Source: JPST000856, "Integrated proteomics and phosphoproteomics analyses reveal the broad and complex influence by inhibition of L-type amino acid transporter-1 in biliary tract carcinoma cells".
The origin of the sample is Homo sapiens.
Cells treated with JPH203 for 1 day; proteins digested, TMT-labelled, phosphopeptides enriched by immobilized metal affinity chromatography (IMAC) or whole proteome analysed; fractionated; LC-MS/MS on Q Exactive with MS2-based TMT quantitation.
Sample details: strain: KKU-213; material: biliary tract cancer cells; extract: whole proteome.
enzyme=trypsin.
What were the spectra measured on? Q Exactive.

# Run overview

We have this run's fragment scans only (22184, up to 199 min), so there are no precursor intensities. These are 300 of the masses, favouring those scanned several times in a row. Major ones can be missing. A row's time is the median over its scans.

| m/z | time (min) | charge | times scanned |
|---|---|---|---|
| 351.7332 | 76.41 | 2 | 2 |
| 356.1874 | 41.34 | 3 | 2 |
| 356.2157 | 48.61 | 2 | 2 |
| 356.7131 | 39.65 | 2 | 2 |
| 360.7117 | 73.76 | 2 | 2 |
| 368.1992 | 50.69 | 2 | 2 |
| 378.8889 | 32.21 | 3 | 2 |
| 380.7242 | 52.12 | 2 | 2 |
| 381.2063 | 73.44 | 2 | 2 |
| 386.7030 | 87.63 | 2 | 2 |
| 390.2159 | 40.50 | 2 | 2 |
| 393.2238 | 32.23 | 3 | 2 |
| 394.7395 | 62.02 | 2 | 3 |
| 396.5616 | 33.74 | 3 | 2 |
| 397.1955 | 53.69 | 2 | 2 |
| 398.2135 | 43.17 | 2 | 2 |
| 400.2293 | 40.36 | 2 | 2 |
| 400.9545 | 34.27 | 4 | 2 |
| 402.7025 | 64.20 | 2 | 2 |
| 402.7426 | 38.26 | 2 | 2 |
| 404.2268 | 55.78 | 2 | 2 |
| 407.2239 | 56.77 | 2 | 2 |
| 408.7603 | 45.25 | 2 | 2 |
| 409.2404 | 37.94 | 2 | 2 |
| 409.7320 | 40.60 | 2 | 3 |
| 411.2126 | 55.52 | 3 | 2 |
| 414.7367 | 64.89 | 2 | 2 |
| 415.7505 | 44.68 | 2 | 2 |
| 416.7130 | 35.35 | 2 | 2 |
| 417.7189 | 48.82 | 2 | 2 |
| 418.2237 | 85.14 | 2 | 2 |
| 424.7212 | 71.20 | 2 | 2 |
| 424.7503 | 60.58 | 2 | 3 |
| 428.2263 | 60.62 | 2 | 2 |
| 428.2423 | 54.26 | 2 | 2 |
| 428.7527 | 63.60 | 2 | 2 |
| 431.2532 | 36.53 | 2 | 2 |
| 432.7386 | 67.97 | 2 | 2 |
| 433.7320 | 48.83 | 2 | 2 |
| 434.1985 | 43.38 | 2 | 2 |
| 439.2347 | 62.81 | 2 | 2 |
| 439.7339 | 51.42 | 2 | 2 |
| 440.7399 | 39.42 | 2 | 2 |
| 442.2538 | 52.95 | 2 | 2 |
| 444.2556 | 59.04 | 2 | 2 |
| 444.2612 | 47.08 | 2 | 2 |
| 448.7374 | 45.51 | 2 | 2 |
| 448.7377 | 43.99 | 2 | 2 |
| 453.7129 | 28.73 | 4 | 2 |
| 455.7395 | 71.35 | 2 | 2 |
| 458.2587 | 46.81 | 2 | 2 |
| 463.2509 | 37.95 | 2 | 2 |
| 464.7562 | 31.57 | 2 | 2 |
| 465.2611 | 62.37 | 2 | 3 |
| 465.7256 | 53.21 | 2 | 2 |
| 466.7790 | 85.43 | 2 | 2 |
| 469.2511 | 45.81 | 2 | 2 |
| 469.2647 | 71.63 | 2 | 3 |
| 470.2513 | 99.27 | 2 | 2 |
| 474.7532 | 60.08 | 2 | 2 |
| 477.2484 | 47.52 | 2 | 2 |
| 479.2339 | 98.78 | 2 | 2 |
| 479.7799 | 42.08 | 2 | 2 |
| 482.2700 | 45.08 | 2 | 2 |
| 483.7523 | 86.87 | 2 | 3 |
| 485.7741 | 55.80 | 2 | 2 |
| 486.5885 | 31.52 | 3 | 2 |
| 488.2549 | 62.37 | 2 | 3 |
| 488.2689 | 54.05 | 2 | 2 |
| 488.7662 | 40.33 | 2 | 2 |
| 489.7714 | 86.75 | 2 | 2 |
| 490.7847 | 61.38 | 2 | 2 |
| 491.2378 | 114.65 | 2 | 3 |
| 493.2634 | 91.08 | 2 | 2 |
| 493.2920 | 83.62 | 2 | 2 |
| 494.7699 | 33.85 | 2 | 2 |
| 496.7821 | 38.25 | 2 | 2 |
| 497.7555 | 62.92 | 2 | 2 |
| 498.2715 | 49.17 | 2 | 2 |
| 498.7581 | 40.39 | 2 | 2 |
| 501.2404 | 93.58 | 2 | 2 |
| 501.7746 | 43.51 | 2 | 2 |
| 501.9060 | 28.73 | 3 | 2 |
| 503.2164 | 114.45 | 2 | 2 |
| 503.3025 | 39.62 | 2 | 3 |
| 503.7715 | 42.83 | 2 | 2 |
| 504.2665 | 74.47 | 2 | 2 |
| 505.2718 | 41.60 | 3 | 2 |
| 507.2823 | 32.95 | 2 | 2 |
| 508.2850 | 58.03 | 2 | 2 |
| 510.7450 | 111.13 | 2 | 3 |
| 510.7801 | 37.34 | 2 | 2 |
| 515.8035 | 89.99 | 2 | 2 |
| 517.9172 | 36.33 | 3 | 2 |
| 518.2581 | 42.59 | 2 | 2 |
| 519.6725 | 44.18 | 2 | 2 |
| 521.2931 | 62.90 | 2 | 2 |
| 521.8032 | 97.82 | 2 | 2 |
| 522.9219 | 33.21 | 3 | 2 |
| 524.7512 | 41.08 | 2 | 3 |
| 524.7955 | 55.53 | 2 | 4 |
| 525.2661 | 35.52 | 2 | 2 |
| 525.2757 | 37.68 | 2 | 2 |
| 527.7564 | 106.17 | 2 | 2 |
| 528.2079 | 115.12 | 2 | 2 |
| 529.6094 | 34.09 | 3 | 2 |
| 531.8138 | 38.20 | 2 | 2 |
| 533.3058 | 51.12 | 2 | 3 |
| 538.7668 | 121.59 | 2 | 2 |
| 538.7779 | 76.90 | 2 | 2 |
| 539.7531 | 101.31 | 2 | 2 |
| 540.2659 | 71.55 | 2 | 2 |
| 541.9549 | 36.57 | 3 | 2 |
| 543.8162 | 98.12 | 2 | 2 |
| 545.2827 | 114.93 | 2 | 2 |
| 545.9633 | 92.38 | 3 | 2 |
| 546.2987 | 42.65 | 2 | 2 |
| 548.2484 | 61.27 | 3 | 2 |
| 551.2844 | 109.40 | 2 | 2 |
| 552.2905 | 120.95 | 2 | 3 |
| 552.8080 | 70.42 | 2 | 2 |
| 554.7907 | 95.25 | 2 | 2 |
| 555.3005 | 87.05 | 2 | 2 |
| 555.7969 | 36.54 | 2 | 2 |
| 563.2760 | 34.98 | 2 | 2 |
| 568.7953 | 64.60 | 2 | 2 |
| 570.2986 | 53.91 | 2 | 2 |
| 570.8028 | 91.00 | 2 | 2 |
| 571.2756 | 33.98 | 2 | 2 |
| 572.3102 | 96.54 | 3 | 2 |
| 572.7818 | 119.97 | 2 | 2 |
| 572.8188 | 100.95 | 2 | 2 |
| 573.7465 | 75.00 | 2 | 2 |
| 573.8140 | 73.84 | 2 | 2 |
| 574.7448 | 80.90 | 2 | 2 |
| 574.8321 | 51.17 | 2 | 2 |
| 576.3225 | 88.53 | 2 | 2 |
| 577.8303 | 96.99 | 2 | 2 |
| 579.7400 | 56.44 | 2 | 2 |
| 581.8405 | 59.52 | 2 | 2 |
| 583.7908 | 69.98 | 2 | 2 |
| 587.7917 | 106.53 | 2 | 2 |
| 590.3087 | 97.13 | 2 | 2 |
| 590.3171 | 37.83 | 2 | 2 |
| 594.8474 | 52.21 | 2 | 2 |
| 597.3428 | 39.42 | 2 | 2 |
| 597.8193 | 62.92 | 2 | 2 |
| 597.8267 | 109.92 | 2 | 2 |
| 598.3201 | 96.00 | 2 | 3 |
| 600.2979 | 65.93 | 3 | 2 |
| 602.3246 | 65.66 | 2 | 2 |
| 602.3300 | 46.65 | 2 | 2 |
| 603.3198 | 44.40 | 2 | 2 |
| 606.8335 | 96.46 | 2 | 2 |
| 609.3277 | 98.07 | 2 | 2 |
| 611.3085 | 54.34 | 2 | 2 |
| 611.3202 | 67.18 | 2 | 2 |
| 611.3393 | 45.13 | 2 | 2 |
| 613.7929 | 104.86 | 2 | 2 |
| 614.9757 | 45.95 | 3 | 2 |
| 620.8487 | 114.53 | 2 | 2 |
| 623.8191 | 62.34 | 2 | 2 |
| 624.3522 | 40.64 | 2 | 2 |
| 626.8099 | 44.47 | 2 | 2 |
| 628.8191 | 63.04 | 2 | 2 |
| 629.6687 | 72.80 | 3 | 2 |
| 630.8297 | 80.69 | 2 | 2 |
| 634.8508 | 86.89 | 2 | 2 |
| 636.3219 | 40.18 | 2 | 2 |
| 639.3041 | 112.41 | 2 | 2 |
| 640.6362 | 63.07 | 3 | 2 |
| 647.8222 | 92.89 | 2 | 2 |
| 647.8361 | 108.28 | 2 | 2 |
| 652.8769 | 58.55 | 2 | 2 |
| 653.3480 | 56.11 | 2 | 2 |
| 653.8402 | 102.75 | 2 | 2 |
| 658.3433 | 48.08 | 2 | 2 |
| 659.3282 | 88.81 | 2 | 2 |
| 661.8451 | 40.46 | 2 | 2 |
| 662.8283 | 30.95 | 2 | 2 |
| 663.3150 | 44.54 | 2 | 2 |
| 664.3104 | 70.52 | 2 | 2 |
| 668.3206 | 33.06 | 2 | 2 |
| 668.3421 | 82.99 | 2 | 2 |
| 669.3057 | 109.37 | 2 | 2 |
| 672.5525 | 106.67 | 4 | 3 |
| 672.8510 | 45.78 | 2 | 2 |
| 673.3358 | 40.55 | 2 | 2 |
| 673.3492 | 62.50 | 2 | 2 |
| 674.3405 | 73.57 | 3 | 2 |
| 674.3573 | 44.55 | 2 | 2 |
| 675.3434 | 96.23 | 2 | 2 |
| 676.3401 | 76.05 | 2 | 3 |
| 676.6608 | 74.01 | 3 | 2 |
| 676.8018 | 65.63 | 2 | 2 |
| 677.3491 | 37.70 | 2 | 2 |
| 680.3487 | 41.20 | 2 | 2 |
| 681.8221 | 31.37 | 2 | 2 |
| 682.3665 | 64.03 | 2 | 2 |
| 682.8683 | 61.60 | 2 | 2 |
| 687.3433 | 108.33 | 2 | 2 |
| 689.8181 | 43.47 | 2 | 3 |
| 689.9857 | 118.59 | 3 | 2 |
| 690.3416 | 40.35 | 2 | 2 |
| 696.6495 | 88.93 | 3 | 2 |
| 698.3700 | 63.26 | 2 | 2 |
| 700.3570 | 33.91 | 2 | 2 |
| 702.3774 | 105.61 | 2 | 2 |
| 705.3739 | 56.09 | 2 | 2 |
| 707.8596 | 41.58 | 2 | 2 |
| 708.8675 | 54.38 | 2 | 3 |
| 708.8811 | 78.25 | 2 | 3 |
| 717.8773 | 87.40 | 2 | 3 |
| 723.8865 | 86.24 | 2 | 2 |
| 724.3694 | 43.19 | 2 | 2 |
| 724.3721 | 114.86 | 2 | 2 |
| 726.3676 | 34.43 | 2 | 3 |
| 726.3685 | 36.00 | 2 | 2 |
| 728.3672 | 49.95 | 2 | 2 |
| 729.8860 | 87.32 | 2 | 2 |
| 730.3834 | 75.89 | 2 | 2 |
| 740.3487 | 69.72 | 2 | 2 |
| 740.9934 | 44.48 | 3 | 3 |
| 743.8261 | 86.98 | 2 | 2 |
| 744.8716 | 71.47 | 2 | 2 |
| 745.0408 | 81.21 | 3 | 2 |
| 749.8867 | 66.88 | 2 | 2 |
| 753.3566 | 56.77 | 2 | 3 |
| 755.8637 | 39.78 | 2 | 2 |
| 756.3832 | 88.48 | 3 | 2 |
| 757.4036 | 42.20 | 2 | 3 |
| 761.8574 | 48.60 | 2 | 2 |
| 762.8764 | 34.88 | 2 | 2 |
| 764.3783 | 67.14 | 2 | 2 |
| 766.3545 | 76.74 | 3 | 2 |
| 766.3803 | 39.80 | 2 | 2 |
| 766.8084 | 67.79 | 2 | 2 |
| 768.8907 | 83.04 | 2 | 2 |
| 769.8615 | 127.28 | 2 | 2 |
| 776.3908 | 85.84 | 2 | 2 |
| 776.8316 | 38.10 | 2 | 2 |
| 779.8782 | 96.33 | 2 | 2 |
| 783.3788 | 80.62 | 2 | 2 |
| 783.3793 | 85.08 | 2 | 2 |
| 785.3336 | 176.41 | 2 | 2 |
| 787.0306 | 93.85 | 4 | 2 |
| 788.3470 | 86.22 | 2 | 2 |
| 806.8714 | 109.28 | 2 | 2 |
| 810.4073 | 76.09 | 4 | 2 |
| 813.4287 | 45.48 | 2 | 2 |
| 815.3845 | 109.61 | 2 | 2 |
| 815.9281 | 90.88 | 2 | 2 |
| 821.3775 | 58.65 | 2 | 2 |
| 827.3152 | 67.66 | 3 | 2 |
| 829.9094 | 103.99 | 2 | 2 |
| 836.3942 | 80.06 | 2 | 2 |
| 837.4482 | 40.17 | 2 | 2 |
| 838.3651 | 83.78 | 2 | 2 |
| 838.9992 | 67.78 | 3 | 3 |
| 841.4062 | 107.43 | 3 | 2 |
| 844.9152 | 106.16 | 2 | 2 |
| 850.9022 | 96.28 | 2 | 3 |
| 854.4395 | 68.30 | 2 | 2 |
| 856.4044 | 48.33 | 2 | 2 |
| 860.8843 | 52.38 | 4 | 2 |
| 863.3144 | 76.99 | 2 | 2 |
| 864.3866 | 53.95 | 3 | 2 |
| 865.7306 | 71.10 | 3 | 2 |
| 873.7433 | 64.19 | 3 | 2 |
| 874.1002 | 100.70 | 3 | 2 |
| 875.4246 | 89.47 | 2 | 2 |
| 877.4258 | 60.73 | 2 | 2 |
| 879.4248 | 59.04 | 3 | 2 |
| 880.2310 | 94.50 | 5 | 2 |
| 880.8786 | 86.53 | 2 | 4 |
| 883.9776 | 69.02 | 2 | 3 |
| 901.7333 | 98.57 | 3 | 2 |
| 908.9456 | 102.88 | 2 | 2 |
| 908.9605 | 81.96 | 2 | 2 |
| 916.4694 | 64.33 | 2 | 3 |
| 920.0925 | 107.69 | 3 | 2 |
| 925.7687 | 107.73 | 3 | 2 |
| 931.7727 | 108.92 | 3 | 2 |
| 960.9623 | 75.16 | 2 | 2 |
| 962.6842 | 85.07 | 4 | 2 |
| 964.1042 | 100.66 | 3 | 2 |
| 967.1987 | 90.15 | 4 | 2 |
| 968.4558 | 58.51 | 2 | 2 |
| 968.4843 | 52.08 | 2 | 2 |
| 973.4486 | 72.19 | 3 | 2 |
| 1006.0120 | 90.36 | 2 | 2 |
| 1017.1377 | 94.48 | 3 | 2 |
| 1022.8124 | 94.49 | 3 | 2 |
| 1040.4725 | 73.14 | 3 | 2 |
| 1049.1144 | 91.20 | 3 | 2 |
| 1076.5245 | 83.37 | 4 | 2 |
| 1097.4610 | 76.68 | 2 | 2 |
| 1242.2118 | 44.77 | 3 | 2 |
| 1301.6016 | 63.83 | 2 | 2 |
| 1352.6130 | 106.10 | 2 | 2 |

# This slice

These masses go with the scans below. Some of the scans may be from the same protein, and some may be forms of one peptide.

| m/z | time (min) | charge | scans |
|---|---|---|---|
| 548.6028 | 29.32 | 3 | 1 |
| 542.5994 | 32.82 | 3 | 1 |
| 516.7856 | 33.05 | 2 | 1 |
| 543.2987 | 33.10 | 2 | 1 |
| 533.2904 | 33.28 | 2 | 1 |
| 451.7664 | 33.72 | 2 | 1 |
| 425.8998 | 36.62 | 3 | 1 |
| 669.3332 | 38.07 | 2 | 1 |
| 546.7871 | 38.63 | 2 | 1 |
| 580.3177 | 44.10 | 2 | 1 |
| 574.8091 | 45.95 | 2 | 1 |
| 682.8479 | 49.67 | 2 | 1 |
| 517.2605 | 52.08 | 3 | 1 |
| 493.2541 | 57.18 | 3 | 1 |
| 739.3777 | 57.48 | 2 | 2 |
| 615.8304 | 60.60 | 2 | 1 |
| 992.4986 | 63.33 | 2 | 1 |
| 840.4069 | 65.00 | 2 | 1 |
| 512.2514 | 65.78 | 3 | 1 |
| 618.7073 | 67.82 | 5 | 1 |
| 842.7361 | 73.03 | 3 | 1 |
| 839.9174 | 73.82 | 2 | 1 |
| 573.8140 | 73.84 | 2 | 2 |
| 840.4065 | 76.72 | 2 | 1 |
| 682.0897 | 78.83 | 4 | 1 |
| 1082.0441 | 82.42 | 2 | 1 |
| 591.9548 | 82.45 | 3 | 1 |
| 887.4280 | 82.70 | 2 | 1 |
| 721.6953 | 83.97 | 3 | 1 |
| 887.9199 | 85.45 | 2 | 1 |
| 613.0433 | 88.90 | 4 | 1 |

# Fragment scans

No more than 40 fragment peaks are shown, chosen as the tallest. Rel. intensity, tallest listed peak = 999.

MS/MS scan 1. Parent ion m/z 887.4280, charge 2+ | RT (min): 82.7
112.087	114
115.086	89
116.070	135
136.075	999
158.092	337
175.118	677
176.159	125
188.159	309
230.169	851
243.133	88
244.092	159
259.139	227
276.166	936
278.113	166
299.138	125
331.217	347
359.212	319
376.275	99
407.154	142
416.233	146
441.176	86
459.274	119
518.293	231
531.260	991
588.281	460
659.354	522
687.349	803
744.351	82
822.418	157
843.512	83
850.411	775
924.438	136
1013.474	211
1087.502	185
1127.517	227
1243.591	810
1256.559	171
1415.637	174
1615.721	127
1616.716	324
Annotated peaks:
imm. R-NH3: 112.087
imm. Y: 136.075
y1-NH3: 158.092
y1: 175.118
cleaved tag: 230.169
int. EL: 243.133
int. NE: 244.092
y2-NH3: 259.139
y2: 276.166
int. YN: 278.113
a1: 331.217
b1: 359.212
int. YNE: 407.154
b2: 416.233
int. YYN: 441.176
y4: 518.293
b3: 531.260
b4: 588.281
a5: 659.354
b5: 687.349
y6-NH3: 744.351
a6: 822.418
b6: 850.411
y7: 924.438
b7: 1013.474
y8: 1087.502
b8: 1127.517
y10: 1243.591
b9: 1256.559
y12: 1415.637
Top hit: [+229.1629]-EGDGVYYNELETR (99%)
From: RNA polymerase II-associated factor 1 homolog (PAF1, Q8N7H5)

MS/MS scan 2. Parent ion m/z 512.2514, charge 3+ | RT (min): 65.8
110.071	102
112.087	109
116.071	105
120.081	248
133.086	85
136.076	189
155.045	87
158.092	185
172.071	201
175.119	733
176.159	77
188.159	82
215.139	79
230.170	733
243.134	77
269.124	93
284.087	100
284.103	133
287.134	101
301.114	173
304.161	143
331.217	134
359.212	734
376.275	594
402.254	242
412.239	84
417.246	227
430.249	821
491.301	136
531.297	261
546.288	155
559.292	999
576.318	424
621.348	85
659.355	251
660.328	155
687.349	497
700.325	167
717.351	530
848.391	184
Annotated peaks:
imm. R-NH3: 112.087
y1-NH3: 158.092
int. GN: 172.071
y1: 175.119
int. EL-CO: 215.139
cleaved tag: 230.170
int. EL: 243.134
y2-NH3: 287.134
int. GNE: 301.114
y2: 304.161
a1: 331.217
b1: 359.212
a2: 402.254
b2-H2O: 412.239
y3: 417.246
b2: 430.249
a3: 531.297
y4: 546.288
b3: 559.292
a4: 659.355
y5: 660.328
b4: 687.349
y6-NH3: 700.325
y6: 717.351
y7: 848.391
Top hit: [+229.1629]-EAEQMGNELER (99%)
From: Nuclear mitotic apparatus protein 1 (NUMA1, Q14980)

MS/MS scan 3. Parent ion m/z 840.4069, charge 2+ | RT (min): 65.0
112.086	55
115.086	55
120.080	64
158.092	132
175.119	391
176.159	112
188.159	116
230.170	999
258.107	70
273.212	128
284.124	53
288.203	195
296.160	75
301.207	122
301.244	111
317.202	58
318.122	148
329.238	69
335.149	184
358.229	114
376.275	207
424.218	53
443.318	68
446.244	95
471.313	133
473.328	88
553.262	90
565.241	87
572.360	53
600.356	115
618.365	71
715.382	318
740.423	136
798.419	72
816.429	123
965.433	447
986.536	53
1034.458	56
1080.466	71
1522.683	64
Annotated peaks:
imm. R-NH3: 112.086
y1-NH3: 158.092
y1: 175.119
cleaved tag: 230.170
a1: 273.212
b1: 301.207
y2-NH3: 318.122
y2: 335.149
b2: 358.229
a3: 443.318
b3: 471.313
y4: 565.241
a4: 572.360
b4: 600.356
b5: 715.382
b6-H2O: 798.419
b6: 816.429
y8: 965.433
b8: 986.536
y9: 1080.466
Top hit: [+229.1629]-AGLEN[+0.9840]TVAETEC[+57.0215]R (99%)
From: Keratin, type I cytoskeletal 13 (KRT13, P13646) (or a close relative), a common contaminant

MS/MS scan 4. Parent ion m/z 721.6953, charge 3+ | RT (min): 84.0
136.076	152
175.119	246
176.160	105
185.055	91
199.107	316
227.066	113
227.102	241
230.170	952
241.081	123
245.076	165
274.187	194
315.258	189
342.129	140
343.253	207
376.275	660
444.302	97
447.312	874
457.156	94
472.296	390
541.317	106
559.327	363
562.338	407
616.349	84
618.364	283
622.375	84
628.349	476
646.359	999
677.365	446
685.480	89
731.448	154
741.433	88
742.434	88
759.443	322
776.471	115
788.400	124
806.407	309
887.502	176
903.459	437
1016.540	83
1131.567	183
Annotated peaks:
int. EP-CO: 199.107
int. ED-H2O: 227.066
int. EP: 227.102
cleaved tag: 230.170
int. ED: 245.076
a1: 315.258
int. DEP: 342.129
b1: 343.253
y1: 376.275
a2: 444.302
y2: 447.312
int. PEN[+0.9840]D: 457.156
b2: 472.296
b3-H2O: 541.317
b3: 559.327
y3: 562.338
a4: 618.364
b4-H2O: 628.349
b4: 646.359
y4: 677.365
a5: 731.448
b5-H2O: 741.433
b5: 759.443
y5-H2O: 788.400
y5: 806.407
b6: 887.502
y6: 903.459
b7: 1016.540
b8: 1131.567
Top hit: [+229.1629]-IESSLQEDEPEN[+0.9840]DAK[+229.1629] (99%)
From: Complex I assembly factor TIMMDC1, mitochondrial (TIMMDC1, Q9NPL8)

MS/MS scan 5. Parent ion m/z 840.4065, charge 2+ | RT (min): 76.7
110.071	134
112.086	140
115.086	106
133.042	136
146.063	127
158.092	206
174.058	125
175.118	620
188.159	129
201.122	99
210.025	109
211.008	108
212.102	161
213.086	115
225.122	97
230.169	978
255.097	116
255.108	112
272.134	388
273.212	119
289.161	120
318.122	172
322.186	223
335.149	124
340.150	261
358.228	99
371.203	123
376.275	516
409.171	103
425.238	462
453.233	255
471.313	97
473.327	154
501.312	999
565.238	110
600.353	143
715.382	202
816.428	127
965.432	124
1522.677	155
The same precursor as scan 3, but 12 min later. Recurring here: that scan's b3, b4, b5, b6, y1, y2, y4 and y8.
Annotated peaks:
imm. R-NH3: 112.086
imm. C(cam): 133.042
y1-NH3: 158.092
y1: 175.118
cleaved tag: 230.169
a1: 273.212
y2-NH3: 318.122
y2: 335.149
b2: 358.228
b3: 471.313
y4: 565.238
b4: 600.353
b5: 715.382
b6: 816.428
y8: 965.432
Top hit: [+229.1629]-AGLEN[+0.9840]TVAETEC[+57.0215]R (99%)
From: Keratin, type I cytoskeletal 13 (KRT13, P13646) (or a close relative), a common contaminant

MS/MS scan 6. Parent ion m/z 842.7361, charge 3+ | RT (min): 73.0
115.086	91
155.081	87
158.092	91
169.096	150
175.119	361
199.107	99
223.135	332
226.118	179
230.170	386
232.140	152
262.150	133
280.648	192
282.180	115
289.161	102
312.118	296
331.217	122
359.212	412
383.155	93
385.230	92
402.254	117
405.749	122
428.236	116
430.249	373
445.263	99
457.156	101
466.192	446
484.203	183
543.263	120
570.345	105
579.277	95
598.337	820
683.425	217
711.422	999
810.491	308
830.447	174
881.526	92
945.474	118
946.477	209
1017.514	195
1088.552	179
Annotated peaks:
y1-NH3: 158.092
int. AP: 169.096
y1: 175.119
y4++: 223.135
int. GAP: 226.118
cleaved tag: 230.170
y2: 232.140
y5++: 280.648
int. PAL: 282.180
a1: 331.217
b1: 359.212
a2: 402.254
y4-NH3: 428.236
b2: 430.249
y4: 445.263
int. PEDD: 457.156
y5-NH3: 543.263
a4: 570.345
b4: 598.337
a5: 683.425
b5: 711.422
b6: 810.491
b7: 881.526
Top hit: [+229.1629]-EAPALVAAGGAPEDDEEDDGRGR (90%)
From: Protein DENND6A (DENND6A, Q8IWF6)

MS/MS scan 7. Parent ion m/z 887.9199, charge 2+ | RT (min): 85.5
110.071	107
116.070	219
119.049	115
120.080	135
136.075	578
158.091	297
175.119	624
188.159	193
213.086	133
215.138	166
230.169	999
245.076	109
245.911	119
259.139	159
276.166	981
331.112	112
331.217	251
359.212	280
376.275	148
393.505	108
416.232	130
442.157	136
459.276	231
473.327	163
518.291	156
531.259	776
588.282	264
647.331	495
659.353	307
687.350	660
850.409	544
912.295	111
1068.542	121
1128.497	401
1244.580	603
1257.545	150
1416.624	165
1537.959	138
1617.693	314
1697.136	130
Relative to scan 1, the neutral mass is about 0.98 Da heavier. The peaks in common include that scan's b2, b3, b4, b5, b6, y1, y2 and y4. Moved by the same mass: that scan's b8 to 1128.497, b9 to 1257.545, y10 to 1244.580, y12 to 1416.624.
Annotated peaks:
imm. Y: 136.075
y1-NH3: 158.091
y1: 175.119
cleaved tag: 230.169
int. N[+0.9840]E: 245.076
y2-NH3: 259.139
y2: 276.166
a1: 331.217
b1: 359.212
b2: 416.232
int. YYN[+0.9840]: 442.157
y4: 518.291
b3: 531.259
b4: 588.282
y5: 647.331
a5: 659.353
b5: 687.350
b6: 850.409
b8: 1128.497
y10: 1244.580
b9: 1257.545
y12: 1416.624
Top hit: [+229.1629]-EGDGVYYN[+0.9840]ELETR (99%)
From: RNA polymerase II-associated factor 1 homolog (PAF1, Q8N7H5)

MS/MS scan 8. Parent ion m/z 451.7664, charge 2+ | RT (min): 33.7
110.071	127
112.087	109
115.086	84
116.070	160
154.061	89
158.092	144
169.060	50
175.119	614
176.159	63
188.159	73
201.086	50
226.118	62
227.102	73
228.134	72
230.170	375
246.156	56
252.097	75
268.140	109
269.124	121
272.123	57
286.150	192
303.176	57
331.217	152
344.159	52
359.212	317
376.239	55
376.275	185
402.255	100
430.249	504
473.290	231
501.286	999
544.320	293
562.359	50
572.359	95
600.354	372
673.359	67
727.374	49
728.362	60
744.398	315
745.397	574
Annotated peaks:
imm. R-NH3: 112.087
y1-NH3: 158.092
y1: 175.119
int. GGL: 228.134
cleaved tag: 230.170
a1: 331.217
b1: 359.212
a2: 402.255
b2: 430.249
b3: 501.286
y6: 544.320
Top hit: [+229.1629]-Q[+0.9840]AAGGLR (90%)
From: Nuclear mitotic apparatus protein 1 (NUMA1, Q14980) (or a close relative)

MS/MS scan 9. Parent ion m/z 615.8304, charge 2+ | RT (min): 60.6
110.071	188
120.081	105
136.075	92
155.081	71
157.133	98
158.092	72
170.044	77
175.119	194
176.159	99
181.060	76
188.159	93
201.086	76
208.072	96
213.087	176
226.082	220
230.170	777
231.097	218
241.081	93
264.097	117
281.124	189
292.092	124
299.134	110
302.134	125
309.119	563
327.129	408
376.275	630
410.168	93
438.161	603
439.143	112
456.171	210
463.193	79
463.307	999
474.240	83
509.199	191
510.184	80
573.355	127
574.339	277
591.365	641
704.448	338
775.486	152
Annotated peaks: no assignments
Top hit: unknown

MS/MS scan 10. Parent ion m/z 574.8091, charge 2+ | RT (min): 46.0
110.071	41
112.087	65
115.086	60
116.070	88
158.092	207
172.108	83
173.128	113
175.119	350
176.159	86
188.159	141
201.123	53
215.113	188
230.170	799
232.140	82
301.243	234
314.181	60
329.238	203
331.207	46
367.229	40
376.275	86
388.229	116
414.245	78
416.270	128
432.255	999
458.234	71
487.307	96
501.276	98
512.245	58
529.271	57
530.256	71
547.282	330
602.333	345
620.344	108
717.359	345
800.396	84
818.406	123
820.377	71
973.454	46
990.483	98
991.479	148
Annotated peaks:
imm. R-NH3: 112.087
y1-NH3: 158.092
int. TV-CO: 173.128
y1: 175.119
int. TV: 201.123
y2-NH3: 215.113
cleaved tag: 230.170
y2: 232.140
a1: 301.243
y3-NH3: 314.181
b1: 329.238
y3: 331.207
y4-H2O: 414.245
b2: 416.270
y4: 432.255
b3: 487.307
y5-H2O: 529.271
y5-NH3: 530.256
y5: 547.282
b4: 602.333
b5: 717.359
b6-H2O: 800.396
b6: 818.406
y8: 820.377
Top hit: [+229.1629]-VSADN[+0.9840]TVGR (99%)
From: Eukaryotic translation initiation factor 3 subunit F (EIF3F, O00303)

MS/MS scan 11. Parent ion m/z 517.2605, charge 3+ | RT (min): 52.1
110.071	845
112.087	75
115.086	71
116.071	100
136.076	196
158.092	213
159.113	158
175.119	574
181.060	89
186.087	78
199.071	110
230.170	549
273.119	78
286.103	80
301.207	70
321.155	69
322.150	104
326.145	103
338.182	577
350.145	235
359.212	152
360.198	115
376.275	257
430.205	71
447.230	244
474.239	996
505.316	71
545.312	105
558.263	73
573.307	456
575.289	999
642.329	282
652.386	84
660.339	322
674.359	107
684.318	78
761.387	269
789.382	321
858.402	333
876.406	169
Annotated peaks:
imm. R-NH3: 112.087
y1-NH3: 158.092
y1: 175.119
int. GQ: 186.087
cleaved tag: 230.170
int. SGQ: 273.119
b1: 359.212
y3: 360.198
y4-NH3: 430.205
y4: 447.230
b2: 474.239
a3: 545.312
y6-NH3: 558.263
b3: 573.307
y6: 575.289
b4-H2O: 642.329
b4: 660.339
y7: 674.359
y8: 761.387
b5: 789.382
b6-H2O: 858.402
b6: 876.406
Top hit: [+229.1629]-EDVSESVGASGQR (99%)
From: E3 ubiquitin-protein ligase TRIM33 (TRIM33, Q9UPN9)

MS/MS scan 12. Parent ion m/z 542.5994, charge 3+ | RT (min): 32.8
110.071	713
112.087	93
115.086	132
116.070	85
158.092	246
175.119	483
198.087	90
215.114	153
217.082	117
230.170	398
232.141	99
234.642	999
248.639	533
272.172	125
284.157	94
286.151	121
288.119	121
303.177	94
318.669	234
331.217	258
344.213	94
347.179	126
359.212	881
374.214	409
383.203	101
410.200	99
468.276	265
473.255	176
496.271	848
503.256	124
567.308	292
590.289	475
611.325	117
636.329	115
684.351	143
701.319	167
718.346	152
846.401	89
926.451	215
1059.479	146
Annotated peaks:
imm. H: 110.071
imm. R-NH3: 112.087
y1-NH3: 158.092
y1: 175.119
int. AS[-18.0106]G: 198.087
y2-NH3: 215.114
int. SE: 217.082
cleaved tag: 230.170
y2: 232.141
b2++: 248.639
b3++: 284.157
y3-NH3: 286.151
int. SEA: 288.119
y3: 303.177
b4++: 318.669
a1: 331.217
b5++: 347.179
b1: 359.212
y4: 374.214
b7-H2O++: 410.200
a2: 468.276
b2: 496.271
y5: 503.256
b3: 567.308
y6: 590.289
b4: 636.329
y7-NH3: 701.319
y7: 718.346
y9: 846.401
y12: 1059.479
Top hit: [+229.1629]-EHAS[-18.0106]GSGAQSEAAGR (85%)
From: Nuclear mitotic apparatus protein 1 (NUMA1, Q14980)

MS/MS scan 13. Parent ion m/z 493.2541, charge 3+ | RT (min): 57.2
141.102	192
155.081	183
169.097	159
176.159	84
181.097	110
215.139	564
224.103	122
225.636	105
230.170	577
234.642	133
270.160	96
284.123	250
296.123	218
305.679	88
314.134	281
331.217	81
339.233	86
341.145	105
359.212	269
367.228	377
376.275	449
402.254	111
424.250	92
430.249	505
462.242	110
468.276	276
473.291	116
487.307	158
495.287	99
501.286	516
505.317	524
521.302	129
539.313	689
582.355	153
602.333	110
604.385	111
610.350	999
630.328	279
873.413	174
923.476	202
Annotated peaks:
y2: 215.139
b2-H2O++: 225.636
cleaved tag: 230.170
b2++: 234.642
b3++: 270.160
int. DPA: 284.123
int. PTD-H2O: 296.123
b4++: 305.679
int. PTD: 314.134
a1: 339.233
int. PADG: 341.145
b1: 367.228
b7++: 462.242
b2: 468.276
b3-H2O: 521.302
b3: 539.313
a4: 582.355
b4: 610.350
b7: 923.476
Top hit: [+229.1629]-HTAAPTDPADGPV (99%)
From: Proteolipid protein 2 (PLP2, Q04941)
Further peaks fit a co-eluting peptide: [+229.1629]-EAAEQDVEK[+229.1629], charge 3, m/z 492.94; its peaks: y1 376.275, b2 430.249, b3 501.286, y2 505.317, y3 604.385, b4 630.328, b6 873.413

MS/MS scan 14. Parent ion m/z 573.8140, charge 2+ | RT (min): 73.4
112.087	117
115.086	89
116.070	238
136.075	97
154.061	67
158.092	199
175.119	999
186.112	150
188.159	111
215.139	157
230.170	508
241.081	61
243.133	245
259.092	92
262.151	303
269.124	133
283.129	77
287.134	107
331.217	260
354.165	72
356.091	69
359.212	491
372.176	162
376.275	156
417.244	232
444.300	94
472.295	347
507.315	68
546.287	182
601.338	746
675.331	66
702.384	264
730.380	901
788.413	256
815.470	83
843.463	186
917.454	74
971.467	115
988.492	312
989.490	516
Annotated peaks:
imm. R-NH3: 112.087
y1-NH3: 158.092
y1: 175.119
int. LE-CO: 215.139
cleaved tag: 230.170
int. EE-H2O: 241.081
int. LE: 243.133
int. EE: 259.092
y2-NH3: 287.134
a1: 331.217
int. LEE-H2O: 354.165
b1: 359.212
int. LEE: 372.176
y3: 417.244
a2: 444.300
b2: 472.295
y4: 546.287
b3: 601.338
y5: 675.331
a4: 702.384
b4: 730.380
y6: 788.413
a5: 815.470
b5: 843.463
Top hit: [+229.1629]-ELEELER (45%); else [+229.1629]-EIEELER (25%); else [+229.1629]-EIEEIER (25%)
The sequence fits with Ile and with Leu.
From: A-kinase anchor protein 17A (AKAP17A, Q02040) (or a close relative)

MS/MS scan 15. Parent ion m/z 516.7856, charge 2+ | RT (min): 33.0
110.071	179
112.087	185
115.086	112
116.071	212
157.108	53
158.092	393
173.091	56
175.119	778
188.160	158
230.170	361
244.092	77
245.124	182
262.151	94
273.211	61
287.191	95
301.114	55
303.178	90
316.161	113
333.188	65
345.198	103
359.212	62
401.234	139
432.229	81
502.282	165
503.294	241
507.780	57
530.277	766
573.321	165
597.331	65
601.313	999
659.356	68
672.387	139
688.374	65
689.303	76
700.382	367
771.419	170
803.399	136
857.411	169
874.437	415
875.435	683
Annotated peaks:
imm. R-NH3: 112.087
y1-H2O: 157.108
y1-NH3: 158.092
y1: 175.119
cleaved tag: 230.170
int. NE: 244.092
y2-NH3: 245.124
y2: 262.151
b1: 287.191
y3-NH3: 316.161
y3: 333.188
b2: 401.234
a3: 502.282
y5: 503.294
p-H2O++: 507.780
b3: 530.277
a4: 573.321
b4: 601.313
a5: 672.387
b5: 700.382
b6: 771.419
Top hit: [+229.1629]-GNEAVASR (99%)
From: Golgi membrane protein 1 (GOLM1, Q8NBJ4)

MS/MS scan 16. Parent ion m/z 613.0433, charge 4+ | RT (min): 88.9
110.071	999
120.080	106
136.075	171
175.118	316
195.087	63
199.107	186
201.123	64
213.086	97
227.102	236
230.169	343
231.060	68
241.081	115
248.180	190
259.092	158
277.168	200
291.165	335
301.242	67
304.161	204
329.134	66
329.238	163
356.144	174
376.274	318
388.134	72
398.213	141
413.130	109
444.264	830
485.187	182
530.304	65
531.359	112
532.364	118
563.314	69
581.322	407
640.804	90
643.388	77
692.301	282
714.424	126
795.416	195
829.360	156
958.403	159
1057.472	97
Annotated peaks:
imm. H: 110.071
y1: 175.118
int. HG: 195.087
int. PE-CO: 199.107
int. DP: 213.086
int. PE: 227.102
cleaved tag: 230.169
int. EE-H2O: 241.081
int. EE: 259.092
b3++: 291.165
a1: 301.242
y2: 304.161
b1: 329.238
int. PEE: 356.144
int. EEE: 388.134
b5++: 398.213
b2: 444.264
int. PEEE: 485.187
b3-H2O: 563.314
b3: 581.322
y6: 692.301
b5: 795.416
y7: 829.360
y8: 958.403
y9: 1057.472
Top hit: [+229.1629]-VN[+0.9840]HVDPEEEIVEHGAMEER (99%)
From: Sperm-associated antigen 5 (SPAG5, Q96R06)

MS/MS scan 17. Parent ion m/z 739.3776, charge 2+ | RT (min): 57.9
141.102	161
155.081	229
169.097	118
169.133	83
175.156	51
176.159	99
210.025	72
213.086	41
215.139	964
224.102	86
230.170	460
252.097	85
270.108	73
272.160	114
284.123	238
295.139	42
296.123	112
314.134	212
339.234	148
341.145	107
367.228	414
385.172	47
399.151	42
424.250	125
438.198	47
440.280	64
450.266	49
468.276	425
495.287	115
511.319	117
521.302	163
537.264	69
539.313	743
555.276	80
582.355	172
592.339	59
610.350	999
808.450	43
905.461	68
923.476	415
Same neutral mass as scan 13, in a different charge state. Recurring here: scan 13's b1, b2, b3, b4, b7 and y2.
Annotated peaks:
int. AP-CO: 141.102
int. GP: 155.081
int. AP: 169.097
int. DP: 213.086
y2: 215.139
cleaved tag: 230.170
int. DGP: 270.108
y3: 272.160
int. DPA: 284.123
int. PTD-H2O: 296.123
int. PTD: 314.134
a1: 339.234
int. PADG: 341.145
b1: 367.228
int. APTD: 385.172
int. DPAD: 399.151
int. PADGP: 438.198
a2: 440.280
b2-H2O: 450.266
b2: 468.276
a3: 511.319
b3-H2O: 521.302
y6-H2O: 537.264
b3: 539.313
y6: 555.276
a4: 582.355
b4-H2O: 592.339
b4: 610.350
b6: 808.450
b7-H2O: 905.461
b7: 923.476
Top hit: [+229.1629]-HTAAPTDPADGPV (99%)
From: Proteolipid protein 2 (PLP2, Q04941)

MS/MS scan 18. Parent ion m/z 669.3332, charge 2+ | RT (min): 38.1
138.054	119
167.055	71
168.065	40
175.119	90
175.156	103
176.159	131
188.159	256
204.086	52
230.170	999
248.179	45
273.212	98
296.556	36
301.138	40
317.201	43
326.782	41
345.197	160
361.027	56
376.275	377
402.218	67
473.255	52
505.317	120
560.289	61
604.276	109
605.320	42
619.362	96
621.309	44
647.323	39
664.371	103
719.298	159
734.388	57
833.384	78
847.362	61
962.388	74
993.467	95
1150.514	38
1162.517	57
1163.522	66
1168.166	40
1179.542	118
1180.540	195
Annotated peaks:
cleaved tag: 230.170
a1: 317.201
b1: 345.197
y1: 376.275
b2: 402.218
b4: 604.276
y3: 619.362
b5: 719.298
y4: 734.388
b6: 847.362
b7: 962.388
y7: 993.467
Top hit: [+229.1629]-N[+0.9840]GSDDQDK[+229.1629] (99%)
From: Kinectin (KTN1, Q86UP2)

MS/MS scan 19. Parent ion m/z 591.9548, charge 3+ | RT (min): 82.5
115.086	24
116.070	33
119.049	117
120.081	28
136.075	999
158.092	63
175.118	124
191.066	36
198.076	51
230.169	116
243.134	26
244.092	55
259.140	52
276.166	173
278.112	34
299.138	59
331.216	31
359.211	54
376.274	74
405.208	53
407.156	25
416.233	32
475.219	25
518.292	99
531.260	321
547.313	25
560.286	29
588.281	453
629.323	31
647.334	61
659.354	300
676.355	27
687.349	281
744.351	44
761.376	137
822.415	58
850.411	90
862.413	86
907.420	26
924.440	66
The same neutral mass as scan 1, at another charge and at about the same time. Shared peaks include that scan's b3, b4, b5, b6, y1, y2, y4 and y7.
Annotated peaks:
imm. Y: 136.075
y1-NH3: 158.092
y1: 175.118
cleaved tag: 230.169
int. EL: 243.134
int. NE: 244.092
y2-NH3: 259.140
y2: 276.166
int. YN: 278.112
a1: 331.216
b1: 359.211
y3: 405.208
int. YNE: 407.156
b2: 416.233
y4: 518.292
b3: 531.260
a4: 560.286
b4: 588.281
y5-H2O: 629.323
y5: 647.334
a5: 659.354
b5: 687.349
y6-NH3: 744.351
y6: 761.376
a6: 822.415
b6: 850.411
y7-NH3: 907.420
y7: 924.440
Top hit: [+229.1629]-EGDGVYYNELETR (99%)
From: RNA polymerase II-associated factor 1 homolog (PAF1, Q8N7H5)

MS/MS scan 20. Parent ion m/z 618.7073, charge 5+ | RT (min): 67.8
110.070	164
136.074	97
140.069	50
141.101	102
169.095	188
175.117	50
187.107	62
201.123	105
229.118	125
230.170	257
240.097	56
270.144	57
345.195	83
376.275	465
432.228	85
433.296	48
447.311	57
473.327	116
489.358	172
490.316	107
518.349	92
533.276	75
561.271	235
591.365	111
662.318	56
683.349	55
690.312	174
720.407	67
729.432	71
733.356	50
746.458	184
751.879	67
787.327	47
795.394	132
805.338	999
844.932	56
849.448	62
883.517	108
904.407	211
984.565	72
Annotated peaks:
imm. H: 110.070
int. PA-CO: 141.101
int. PA: 169.095
int. VS: 187.107
int. VE-CO: 201.123
int. VE: 229.118
cleaved tag: 230.170
int. TPA: 270.144
b1: 345.195
y1: 376.275
b2: 432.228
y2: 489.358
a3: 533.276
b3: 561.271
a4: 662.318
y9++: 683.349
b4: 690.312
y4-NH3: 729.432
y4: 746.458
y10++: 751.879
b5-H2O: 787.327
y11++: 795.394
b5: 805.338
y12++: 844.932
y5: 883.517
b6: 904.407
y6: 984.565
Top hit: [+229.1629]-DSEEDVVETPAVSHDEHTHQEIK[+229.1629] (99%)
From: Lipoamide acyltransferase component of branched-chain alpha-keto acid dehydrogenase complex, mitochondrial (DBT, P11182)

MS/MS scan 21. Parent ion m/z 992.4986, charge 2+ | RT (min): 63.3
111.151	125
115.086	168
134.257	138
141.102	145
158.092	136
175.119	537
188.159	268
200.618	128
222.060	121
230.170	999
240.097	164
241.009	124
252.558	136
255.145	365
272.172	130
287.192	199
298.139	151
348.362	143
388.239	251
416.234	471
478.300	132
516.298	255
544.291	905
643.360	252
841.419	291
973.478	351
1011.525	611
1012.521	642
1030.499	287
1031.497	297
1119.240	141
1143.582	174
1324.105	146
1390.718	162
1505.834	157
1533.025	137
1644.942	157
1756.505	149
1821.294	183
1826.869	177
Annotated peaks:
y1-NH3: 158.092
y1: 175.119
cleaved tag: 230.170
y2-NH3: 255.145
y2: 272.172
b1: 287.192
int. PAE: 298.139
a2: 388.239
b2: 416.234
a3: 516.298
b3: 544.291
b4: 643.360
y8: 841.419
b7: 973.478
y10: 1011.525
y10 isotope: 1012.521
b8: 1030.499
b8 isotope: 1031.497
b9: 1143.582
Top hit: [+229.1629]-GEQVSQN[+0.9840]GLPAEQGSPR (98%)
From: Spectrin beta chain, non-erythrocytic 1 (SPTBN1, Q01082)

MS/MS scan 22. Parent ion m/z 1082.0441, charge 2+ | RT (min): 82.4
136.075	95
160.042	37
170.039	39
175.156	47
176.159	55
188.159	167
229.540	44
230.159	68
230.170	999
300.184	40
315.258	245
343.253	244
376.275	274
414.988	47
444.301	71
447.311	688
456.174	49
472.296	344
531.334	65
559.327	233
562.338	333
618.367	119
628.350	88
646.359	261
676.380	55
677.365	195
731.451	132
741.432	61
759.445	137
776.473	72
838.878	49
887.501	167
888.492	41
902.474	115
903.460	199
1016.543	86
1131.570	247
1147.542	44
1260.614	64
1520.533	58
The same neutral mass as scan 4, at another charge, but 2 min earlier. Shared peaks include that scan's b6, b7, b8, y1, y2, y3, y4 and y6.
Annotated peaks:
cleaved tag: 230.170
a1: 315.258
b1: 343.253
y1: 376.275
a2: 444.301
y2: 447.311
b2: 472.296
a3: 531.334
b3: 559.327
y3: 562.338
a4: 618.367
b4-H2O: 628.350
b4: 646.359
y4: 677.365
a5: 731.451
b5-H2O: 741.432
b5: 759.445
b6: 887.501
y6: 903.460
b7: 1016.543
b8: 1131.570
b9: 1260.614
Top hit: [+229.1629]-IESSLQEDEPEN[+0.9840]DAK[+229.1629] (90%)
From: Complex I assembly factor TIMMDC1, mitochondrial (TIMMDC1, Q9NPL8)

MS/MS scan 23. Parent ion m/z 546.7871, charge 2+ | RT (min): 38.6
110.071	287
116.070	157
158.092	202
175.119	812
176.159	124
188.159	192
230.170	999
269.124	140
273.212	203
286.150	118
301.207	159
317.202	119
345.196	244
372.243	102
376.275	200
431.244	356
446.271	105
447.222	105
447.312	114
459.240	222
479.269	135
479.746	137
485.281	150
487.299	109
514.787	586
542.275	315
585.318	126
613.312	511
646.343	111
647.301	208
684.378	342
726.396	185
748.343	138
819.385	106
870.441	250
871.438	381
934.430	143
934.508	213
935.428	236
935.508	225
Annotated peaks:
y1-NH3: 158.092
y1: 175.119
cleaved tag: 230.170
y4: 446.271
b2: 447.222
b4: 647.301
b5: 748.343
b6: 819.385
Top hit: [+229.1629]-GC[+57.0215]AETAVR (80%)
From: TAF6-like RNA polymerase II p300/CBP-associated factor-associated factor 65 kDa subunit 6L (TAF6L, Q9Y6J9), if the peptide is right

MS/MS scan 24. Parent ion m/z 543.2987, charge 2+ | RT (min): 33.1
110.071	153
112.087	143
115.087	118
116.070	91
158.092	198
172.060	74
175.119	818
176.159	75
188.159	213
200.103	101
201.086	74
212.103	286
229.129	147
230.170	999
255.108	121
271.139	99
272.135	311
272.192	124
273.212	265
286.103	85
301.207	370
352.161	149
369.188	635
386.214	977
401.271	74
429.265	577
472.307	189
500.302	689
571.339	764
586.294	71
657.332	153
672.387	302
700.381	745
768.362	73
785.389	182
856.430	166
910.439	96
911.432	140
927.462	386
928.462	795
Annotated peaks:
imm. R-NH3: 112.087
y1-NH3: 158.092
y1: 175.119
int. QA: 200.103
int. AE: 201.086
int. PN: 212.103
cleaved tag: 230.170
int. QAA: 271.139
y2-NH3: 272.135
a1: 273.212
b1: 301.207
y3-NH3: 369.188
y3: 386.214
a2: 401.271
b2: 429.265
a3: 472.307
b3: 500.302
b4: 571.339
y5: 586.294
y6: 657.332
a5: 672.387
b5: 700.381
y7-NH3: 768.362
y7: 785.389
Top hit: [+229.1629]-AQAAEPNR (99%)
From: TAF6-like RNA polymerase II p300/CBP-associated factor-associated factor 65 kDa subunit 6L (TAF6L, Q9Y6J9)

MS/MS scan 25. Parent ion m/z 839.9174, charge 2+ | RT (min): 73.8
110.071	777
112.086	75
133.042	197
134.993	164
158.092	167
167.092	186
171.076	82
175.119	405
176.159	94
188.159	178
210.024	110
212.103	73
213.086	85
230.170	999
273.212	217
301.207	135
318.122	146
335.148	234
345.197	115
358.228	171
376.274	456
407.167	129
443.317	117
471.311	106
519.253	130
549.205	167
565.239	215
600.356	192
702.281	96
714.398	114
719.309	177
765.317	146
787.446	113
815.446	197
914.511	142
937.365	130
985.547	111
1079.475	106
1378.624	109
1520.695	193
Against scan 5, this peptide measures about 0.98 Da lighter. Recurring here: that scan's b2, b3, b4, y1, y2 and y4. Shifted by that mass: scan 5's b5 to 714.398, b6 to 815.446.
Annotated peaks:
imm. R-NH3: 112.086
imm. C(cam): 133.042
y1-NH3: 158.092
y1: 175.119
cleaved tag: 230.170
a1: 273.212
b1: 301.207
y2-NH3: 318.122
y2: 335.148
b2: 358.228
a3: 443.317
b3: 471.311
y4: 565.239
b4: 600.356
b5: 714.398
y6: 765.317
a6: 787.446
b6: 815.446
b7: 914.511
b8: 985.547
y9: 1079.475
y12: 1378.624
Top hit: [+229.1629]-AGLENTVAETEC[+57.0215]R (95%)
From: Keratin, type I cytoskeletal 13 (KRT13, P13646) (or a close relative), a common contaminant

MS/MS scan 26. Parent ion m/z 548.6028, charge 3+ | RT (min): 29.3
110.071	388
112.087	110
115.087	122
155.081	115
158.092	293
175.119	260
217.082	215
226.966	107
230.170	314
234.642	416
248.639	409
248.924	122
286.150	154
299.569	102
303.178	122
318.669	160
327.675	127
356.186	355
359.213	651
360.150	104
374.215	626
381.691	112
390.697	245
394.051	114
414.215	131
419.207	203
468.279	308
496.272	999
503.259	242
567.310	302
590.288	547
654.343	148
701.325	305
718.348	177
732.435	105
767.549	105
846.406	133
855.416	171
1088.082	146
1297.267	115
Relative to scan 12, the neutral mass is about 18.01 Da heavier. Shared peaks include scan 12's b3, y1, y3, y4, y5, y6, y7 and y9. Shifted by that mass, divided by the ion's charge: scan 12's b4 to 654.343, b4++ to 327.675, b5++ to 356.186.
Annotated peaks:
imm. H: 110.071
imm. R-NH3: 112.087
y1-NH3: 158.092
y1: 175.119
int. SE: 217.082
cleaved tag: 230.170
b2++: 248.639
y3-NH3: 286.150
y3: 303.178
b4-H2O++: 318.669
b4++: 327.675
b5++: 356.186
b1: 359.213
y4: 374.215
b6-H2O++: 390.697
b7-H2O++: 419.207
a2: 468.279
b2: 496.272
y5: 503.259
b3: 567.310
y6: 590.288
b4: 654.343
y7-NH3: 701.325
y7: 718.348
y9: 846.406
b7: 855.416
Top hit: [+229.1629]-EHASGSGAQSEAAGR (99%)
From: Nuclear mitotic apparatus protein 1 (NUMA1, Q14980)

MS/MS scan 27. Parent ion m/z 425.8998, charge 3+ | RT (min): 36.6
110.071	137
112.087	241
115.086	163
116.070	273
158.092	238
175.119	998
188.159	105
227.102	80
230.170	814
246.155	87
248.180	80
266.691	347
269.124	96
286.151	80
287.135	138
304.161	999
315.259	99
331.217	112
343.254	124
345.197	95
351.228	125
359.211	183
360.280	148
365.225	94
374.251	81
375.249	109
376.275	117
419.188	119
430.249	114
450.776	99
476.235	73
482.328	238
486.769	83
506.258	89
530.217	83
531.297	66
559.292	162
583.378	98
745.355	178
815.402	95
Annotated peaks:
imm. R-NH3: 112.087
y1-NH3: 158.092
y1: 175.119
cleaved tag: 230.170
y2-H2O: 286.151
y2-NH3: 287.135
y2: 304.161
a1: 315.259
b1: 343.254
b4++: 365.225
y3: 419.188
b2-NH3: 482.328
b6++: 486.769
y4-NH3: 530.217
b3-NH3: 583.378
Top hit: [+229.1629]-LRTEQN[+0.9840]ER (99%)
From: Kinectin (KTN1, Q86UP2)

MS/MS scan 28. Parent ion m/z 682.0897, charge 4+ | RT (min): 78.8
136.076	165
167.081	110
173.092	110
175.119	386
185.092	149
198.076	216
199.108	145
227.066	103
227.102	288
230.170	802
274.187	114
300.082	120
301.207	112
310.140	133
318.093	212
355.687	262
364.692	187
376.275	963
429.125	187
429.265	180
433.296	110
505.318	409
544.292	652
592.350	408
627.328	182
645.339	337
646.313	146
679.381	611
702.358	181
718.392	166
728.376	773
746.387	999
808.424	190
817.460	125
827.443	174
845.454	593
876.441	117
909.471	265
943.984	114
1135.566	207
Annotated peaks:
int. SP-H2O: 167.081
int. SP: 185.092
int. PE-CO: 199.108
int. PE: 227.102
cleaved tag: 230.170
int. N[+0.9840]SD-H2O: 300.082
b1: 301.207
int. N[+0.9840]SD: 318.093
y1: 376.275
b3: 429.265
y2: 505.318
b4: 544.292
y3: 592.350
b5-H2O: 627.328
b5: 645.339
y4: 679.381
a6: 718.392
b6-H2O: 728.376
b6: 746.387
y5: 808.424
a7: 817.460
b7-H2O: 827.443
b7: 845.454
y6: 909.471
y8: 1135.566
Top hit: [+229.1629]-AAGDTTVIEN[+0.9840]SDVSPETESSEK[+229.1629] (65%); else [+229.1629]-AAGDTTVIENSDVSPETESSEK[+229.1629] selected as M+1 (20%)
The 1 Da shift has two readings: isotope or deamidation.
From: Kinectin (KTN1, Q86UP2)

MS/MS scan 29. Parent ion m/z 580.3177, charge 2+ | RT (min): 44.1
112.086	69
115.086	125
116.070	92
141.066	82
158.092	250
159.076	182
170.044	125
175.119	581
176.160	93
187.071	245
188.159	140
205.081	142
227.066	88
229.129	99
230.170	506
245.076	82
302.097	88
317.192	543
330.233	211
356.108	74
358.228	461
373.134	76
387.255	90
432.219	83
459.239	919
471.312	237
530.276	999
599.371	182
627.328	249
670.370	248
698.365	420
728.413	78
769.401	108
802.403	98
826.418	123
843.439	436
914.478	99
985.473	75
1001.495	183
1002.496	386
Annotated peaks:
imm. R-NH3: 112.086
y1-NH3: 158.092
y1: 175.119
y2-NH3: 229.129
cleaved tag: 230.170
y3: 317.192
a1: 330.233
b1: 358.228
int. QED: 373.134
y4: 432.219
b2: 471.312
b3: 599.371
b4: 728.413
y7: 802.403
b5-NH3: 826.418
b5: 843.439
b6: 914.478
Top hit: [+229.1629]-QLQEDAAR (99%)
From: Spectrin beta chain, non-erythrocytic 1 (SPTBN1, Q01082)

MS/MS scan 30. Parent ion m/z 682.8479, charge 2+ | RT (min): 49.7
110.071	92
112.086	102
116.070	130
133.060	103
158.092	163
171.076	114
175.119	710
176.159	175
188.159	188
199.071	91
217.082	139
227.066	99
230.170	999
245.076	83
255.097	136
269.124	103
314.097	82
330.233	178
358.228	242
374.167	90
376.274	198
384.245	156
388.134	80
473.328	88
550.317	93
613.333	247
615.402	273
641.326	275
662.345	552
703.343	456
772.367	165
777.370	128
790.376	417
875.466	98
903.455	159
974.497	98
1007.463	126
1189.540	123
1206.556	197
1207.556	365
Annotated peaks:
imm. R-NH3: 112.086
y1-NH3: 158.092
y1: 175.119
int. SE-H2O: 199.071
int. SE: 217.082
int. ED-H2O: 227.066
cleaved tag: 230.170
int. ED: 245.076
a1: 330.233
b1: 358.228
y3-NH3: 374.167
y6: 662.345
b4: 703.343
b5-H2O: 772.367
y7: 777.370
b5: 790.376
a6: 875.466
b6: 903.455
b7: 974.497
y9: 1007.463
Top hit: [+229.1629]-QTEDSLASER (99%)
From: Kinectin (KTN1, Q86UP2)

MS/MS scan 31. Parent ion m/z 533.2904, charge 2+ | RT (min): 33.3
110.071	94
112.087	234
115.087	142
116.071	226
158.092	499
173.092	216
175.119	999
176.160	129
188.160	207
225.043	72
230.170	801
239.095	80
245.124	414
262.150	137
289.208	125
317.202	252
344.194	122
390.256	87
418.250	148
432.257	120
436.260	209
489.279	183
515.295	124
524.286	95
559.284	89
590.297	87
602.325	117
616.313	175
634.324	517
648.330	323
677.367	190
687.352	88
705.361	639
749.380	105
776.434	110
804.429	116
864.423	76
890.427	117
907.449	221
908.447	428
Annotated peaks:
imm. R-NH3: 112.087
y1-NH3: 158.092
int. TA: 173.092
y1: 175.119
cleaved tag: 230.170
y2-NH3: 245.124
y2: 262.150
a1: 289.208
b1: 317.202
y3-NH3: 344.194
a2: 390.256
b2: 418.250
y4: 432.257
y5-H2O: 515.295
p-H2O++: 524.286
b4-H2O: 616.313
b4: 634.324
y6: 648.330
a5: 677.367
b5-H2O: 687.352
b5: 705.361
y7: 749.380
a6: 776.434
b6: 804.429
Top hit: [+229.1629]-STN[+0.9840]TAVSR (85%)
From: Arginine and glutamate-rich protein 1 (ARGLU1, Q9NWB6)

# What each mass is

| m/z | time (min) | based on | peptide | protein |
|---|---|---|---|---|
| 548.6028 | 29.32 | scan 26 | [+229.1629]-EHASGSGAQSEAAGR | NUMA1 |
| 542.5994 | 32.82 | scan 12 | [+229.1629]-EHAS[-18.0106]GSGAQSEAAGR | NUMA1 |
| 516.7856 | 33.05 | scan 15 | [+229.1629]-GNEAVASR | GOLM1 |
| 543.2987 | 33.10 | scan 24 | [+229.1629]-AQAAEPNR | TAF6L |
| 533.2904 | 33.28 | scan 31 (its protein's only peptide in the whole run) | [+229.1629]-STN[+0.9840]TAVSR | ARGLU1 (rests on one peptide) |
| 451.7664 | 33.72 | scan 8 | [+229.1629]-Q[+0.9840]AAGGLR | NUMA1 (or a close relative) |
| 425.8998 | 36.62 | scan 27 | [+229.1629]-LRTEQN[+0.9840]ER | KTN1 |
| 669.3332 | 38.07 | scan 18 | [+229.1629]-N[+0.9840]GSDDQDK[+229.1629] | KTN1 |
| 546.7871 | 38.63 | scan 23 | [+229.1629]-GC[+57.0215]AETAVR (uncertain) | TAF6L, if the peptide is right |
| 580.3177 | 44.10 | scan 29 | [+229.1629]-QLQEDAAR | SPTBN1 |
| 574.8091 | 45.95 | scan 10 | [+229.1629]-VSADN[+0.9840]TVGR | EIF3F |
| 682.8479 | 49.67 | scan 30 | [+229.1629]-QTEDSLASER | KTN1 |
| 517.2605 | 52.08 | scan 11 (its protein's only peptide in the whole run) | [+229.1629]-EDVSESVGASGQR | TRIM33 (rests on one peptide) |
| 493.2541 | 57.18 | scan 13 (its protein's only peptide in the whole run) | [+229.1629]-HTAAPTDPADGPV | PLP2 (rests on one peptide) |
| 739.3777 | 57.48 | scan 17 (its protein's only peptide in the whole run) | [+229.1629]-HTAAPTDPADGPV | PLP2 (rests on one peptide) |
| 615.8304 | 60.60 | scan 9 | unknown | - |
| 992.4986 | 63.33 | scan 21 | [+229.1629]-GEQVSQN[+0.9840]GLPAEQGSPR | SPTBN1 |
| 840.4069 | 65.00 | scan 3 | [+229.1629]-AGLEN[+0.9840]TVAETEC[+57.0215]R | KRT13 (or a close relative), a contaminant |
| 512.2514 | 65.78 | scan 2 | [+229.1629]-EAEQMGNELER | NUMA1 |
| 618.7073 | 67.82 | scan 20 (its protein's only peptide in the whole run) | [+229.1629]-DSEEDVVETPAVSHDEHTHQEIK[+229.1629] | DBT (rests on one peptide) |
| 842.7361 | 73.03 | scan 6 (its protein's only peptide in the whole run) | [+229.1629]-EAPALVAAGGAPEDDEEDDGRGR | DENND6A (rests on one peptide) |
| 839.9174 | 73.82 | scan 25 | [+229.1629]-AGLENTVAETEC[+57.0215]R | KRT13 (or a close relative), a contaminant |
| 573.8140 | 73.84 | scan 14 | [+229.1629]-ELEELER (I or L uncertain) | AKAP17A (or a close relative) |
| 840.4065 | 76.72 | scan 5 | [+229.1629]-AGLEN[+0.9840]TVAETEC[+57.0215]R | KRT13 (or a close relative), a contaminant |
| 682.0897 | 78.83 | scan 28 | [+229.1629]-AAGDTTVIEN[+0.9840]SDVSPETESSEK[+229.1629] (uncertain) | KTN1 |
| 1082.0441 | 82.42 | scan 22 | [+229.1629]-IESSLQEDEPEN[+0.9840]DAK[+229.1629] | TIMMDC1 |
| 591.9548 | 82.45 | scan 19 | [+229.1629]-EGDGVYYNELETR | PAF1 |
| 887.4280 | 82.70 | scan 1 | [+229.1629]-EGDGVYYNELETR | PAF1 |
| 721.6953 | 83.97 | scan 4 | [+229.1629]-IESSLQEDEPEN[+0.9840]DAK[+229.1629] | TIMMDC1 |
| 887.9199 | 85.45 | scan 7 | [+229.1629]-EGDGVYYN[+0.9840]ELETR | PAF1 |
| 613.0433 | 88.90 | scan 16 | [+229.1629]-VN[+0.9840]HVDPEEEIVEHGAMEER | SPAG5 |

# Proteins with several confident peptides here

- Scans 2, 8, 12 and 26: 3 peptides of Nuclear mitotic apparatus protein 1 (NUMA1, Q14980). These scans cover residues 973-983, 1100-1114 and 1390-1396 of its 2115 residues. 1 of the peptides could also come from a close relative.
- Scans 18, 27, 28 and 30: 4 peptides of Kinectin (KTN1, Q86UP2). These scans cover residues 172-179, 618-627, 1269-1276 and 1300-1321 of its 1357 residues.
- Scans 21 and 29: 2 peptides of Spectrin beta chain, non-erythrocytic 1 (SPTBN1, Q01082). These scans cover residues 1862-1869 and 2124-2140 of its 2364 residues.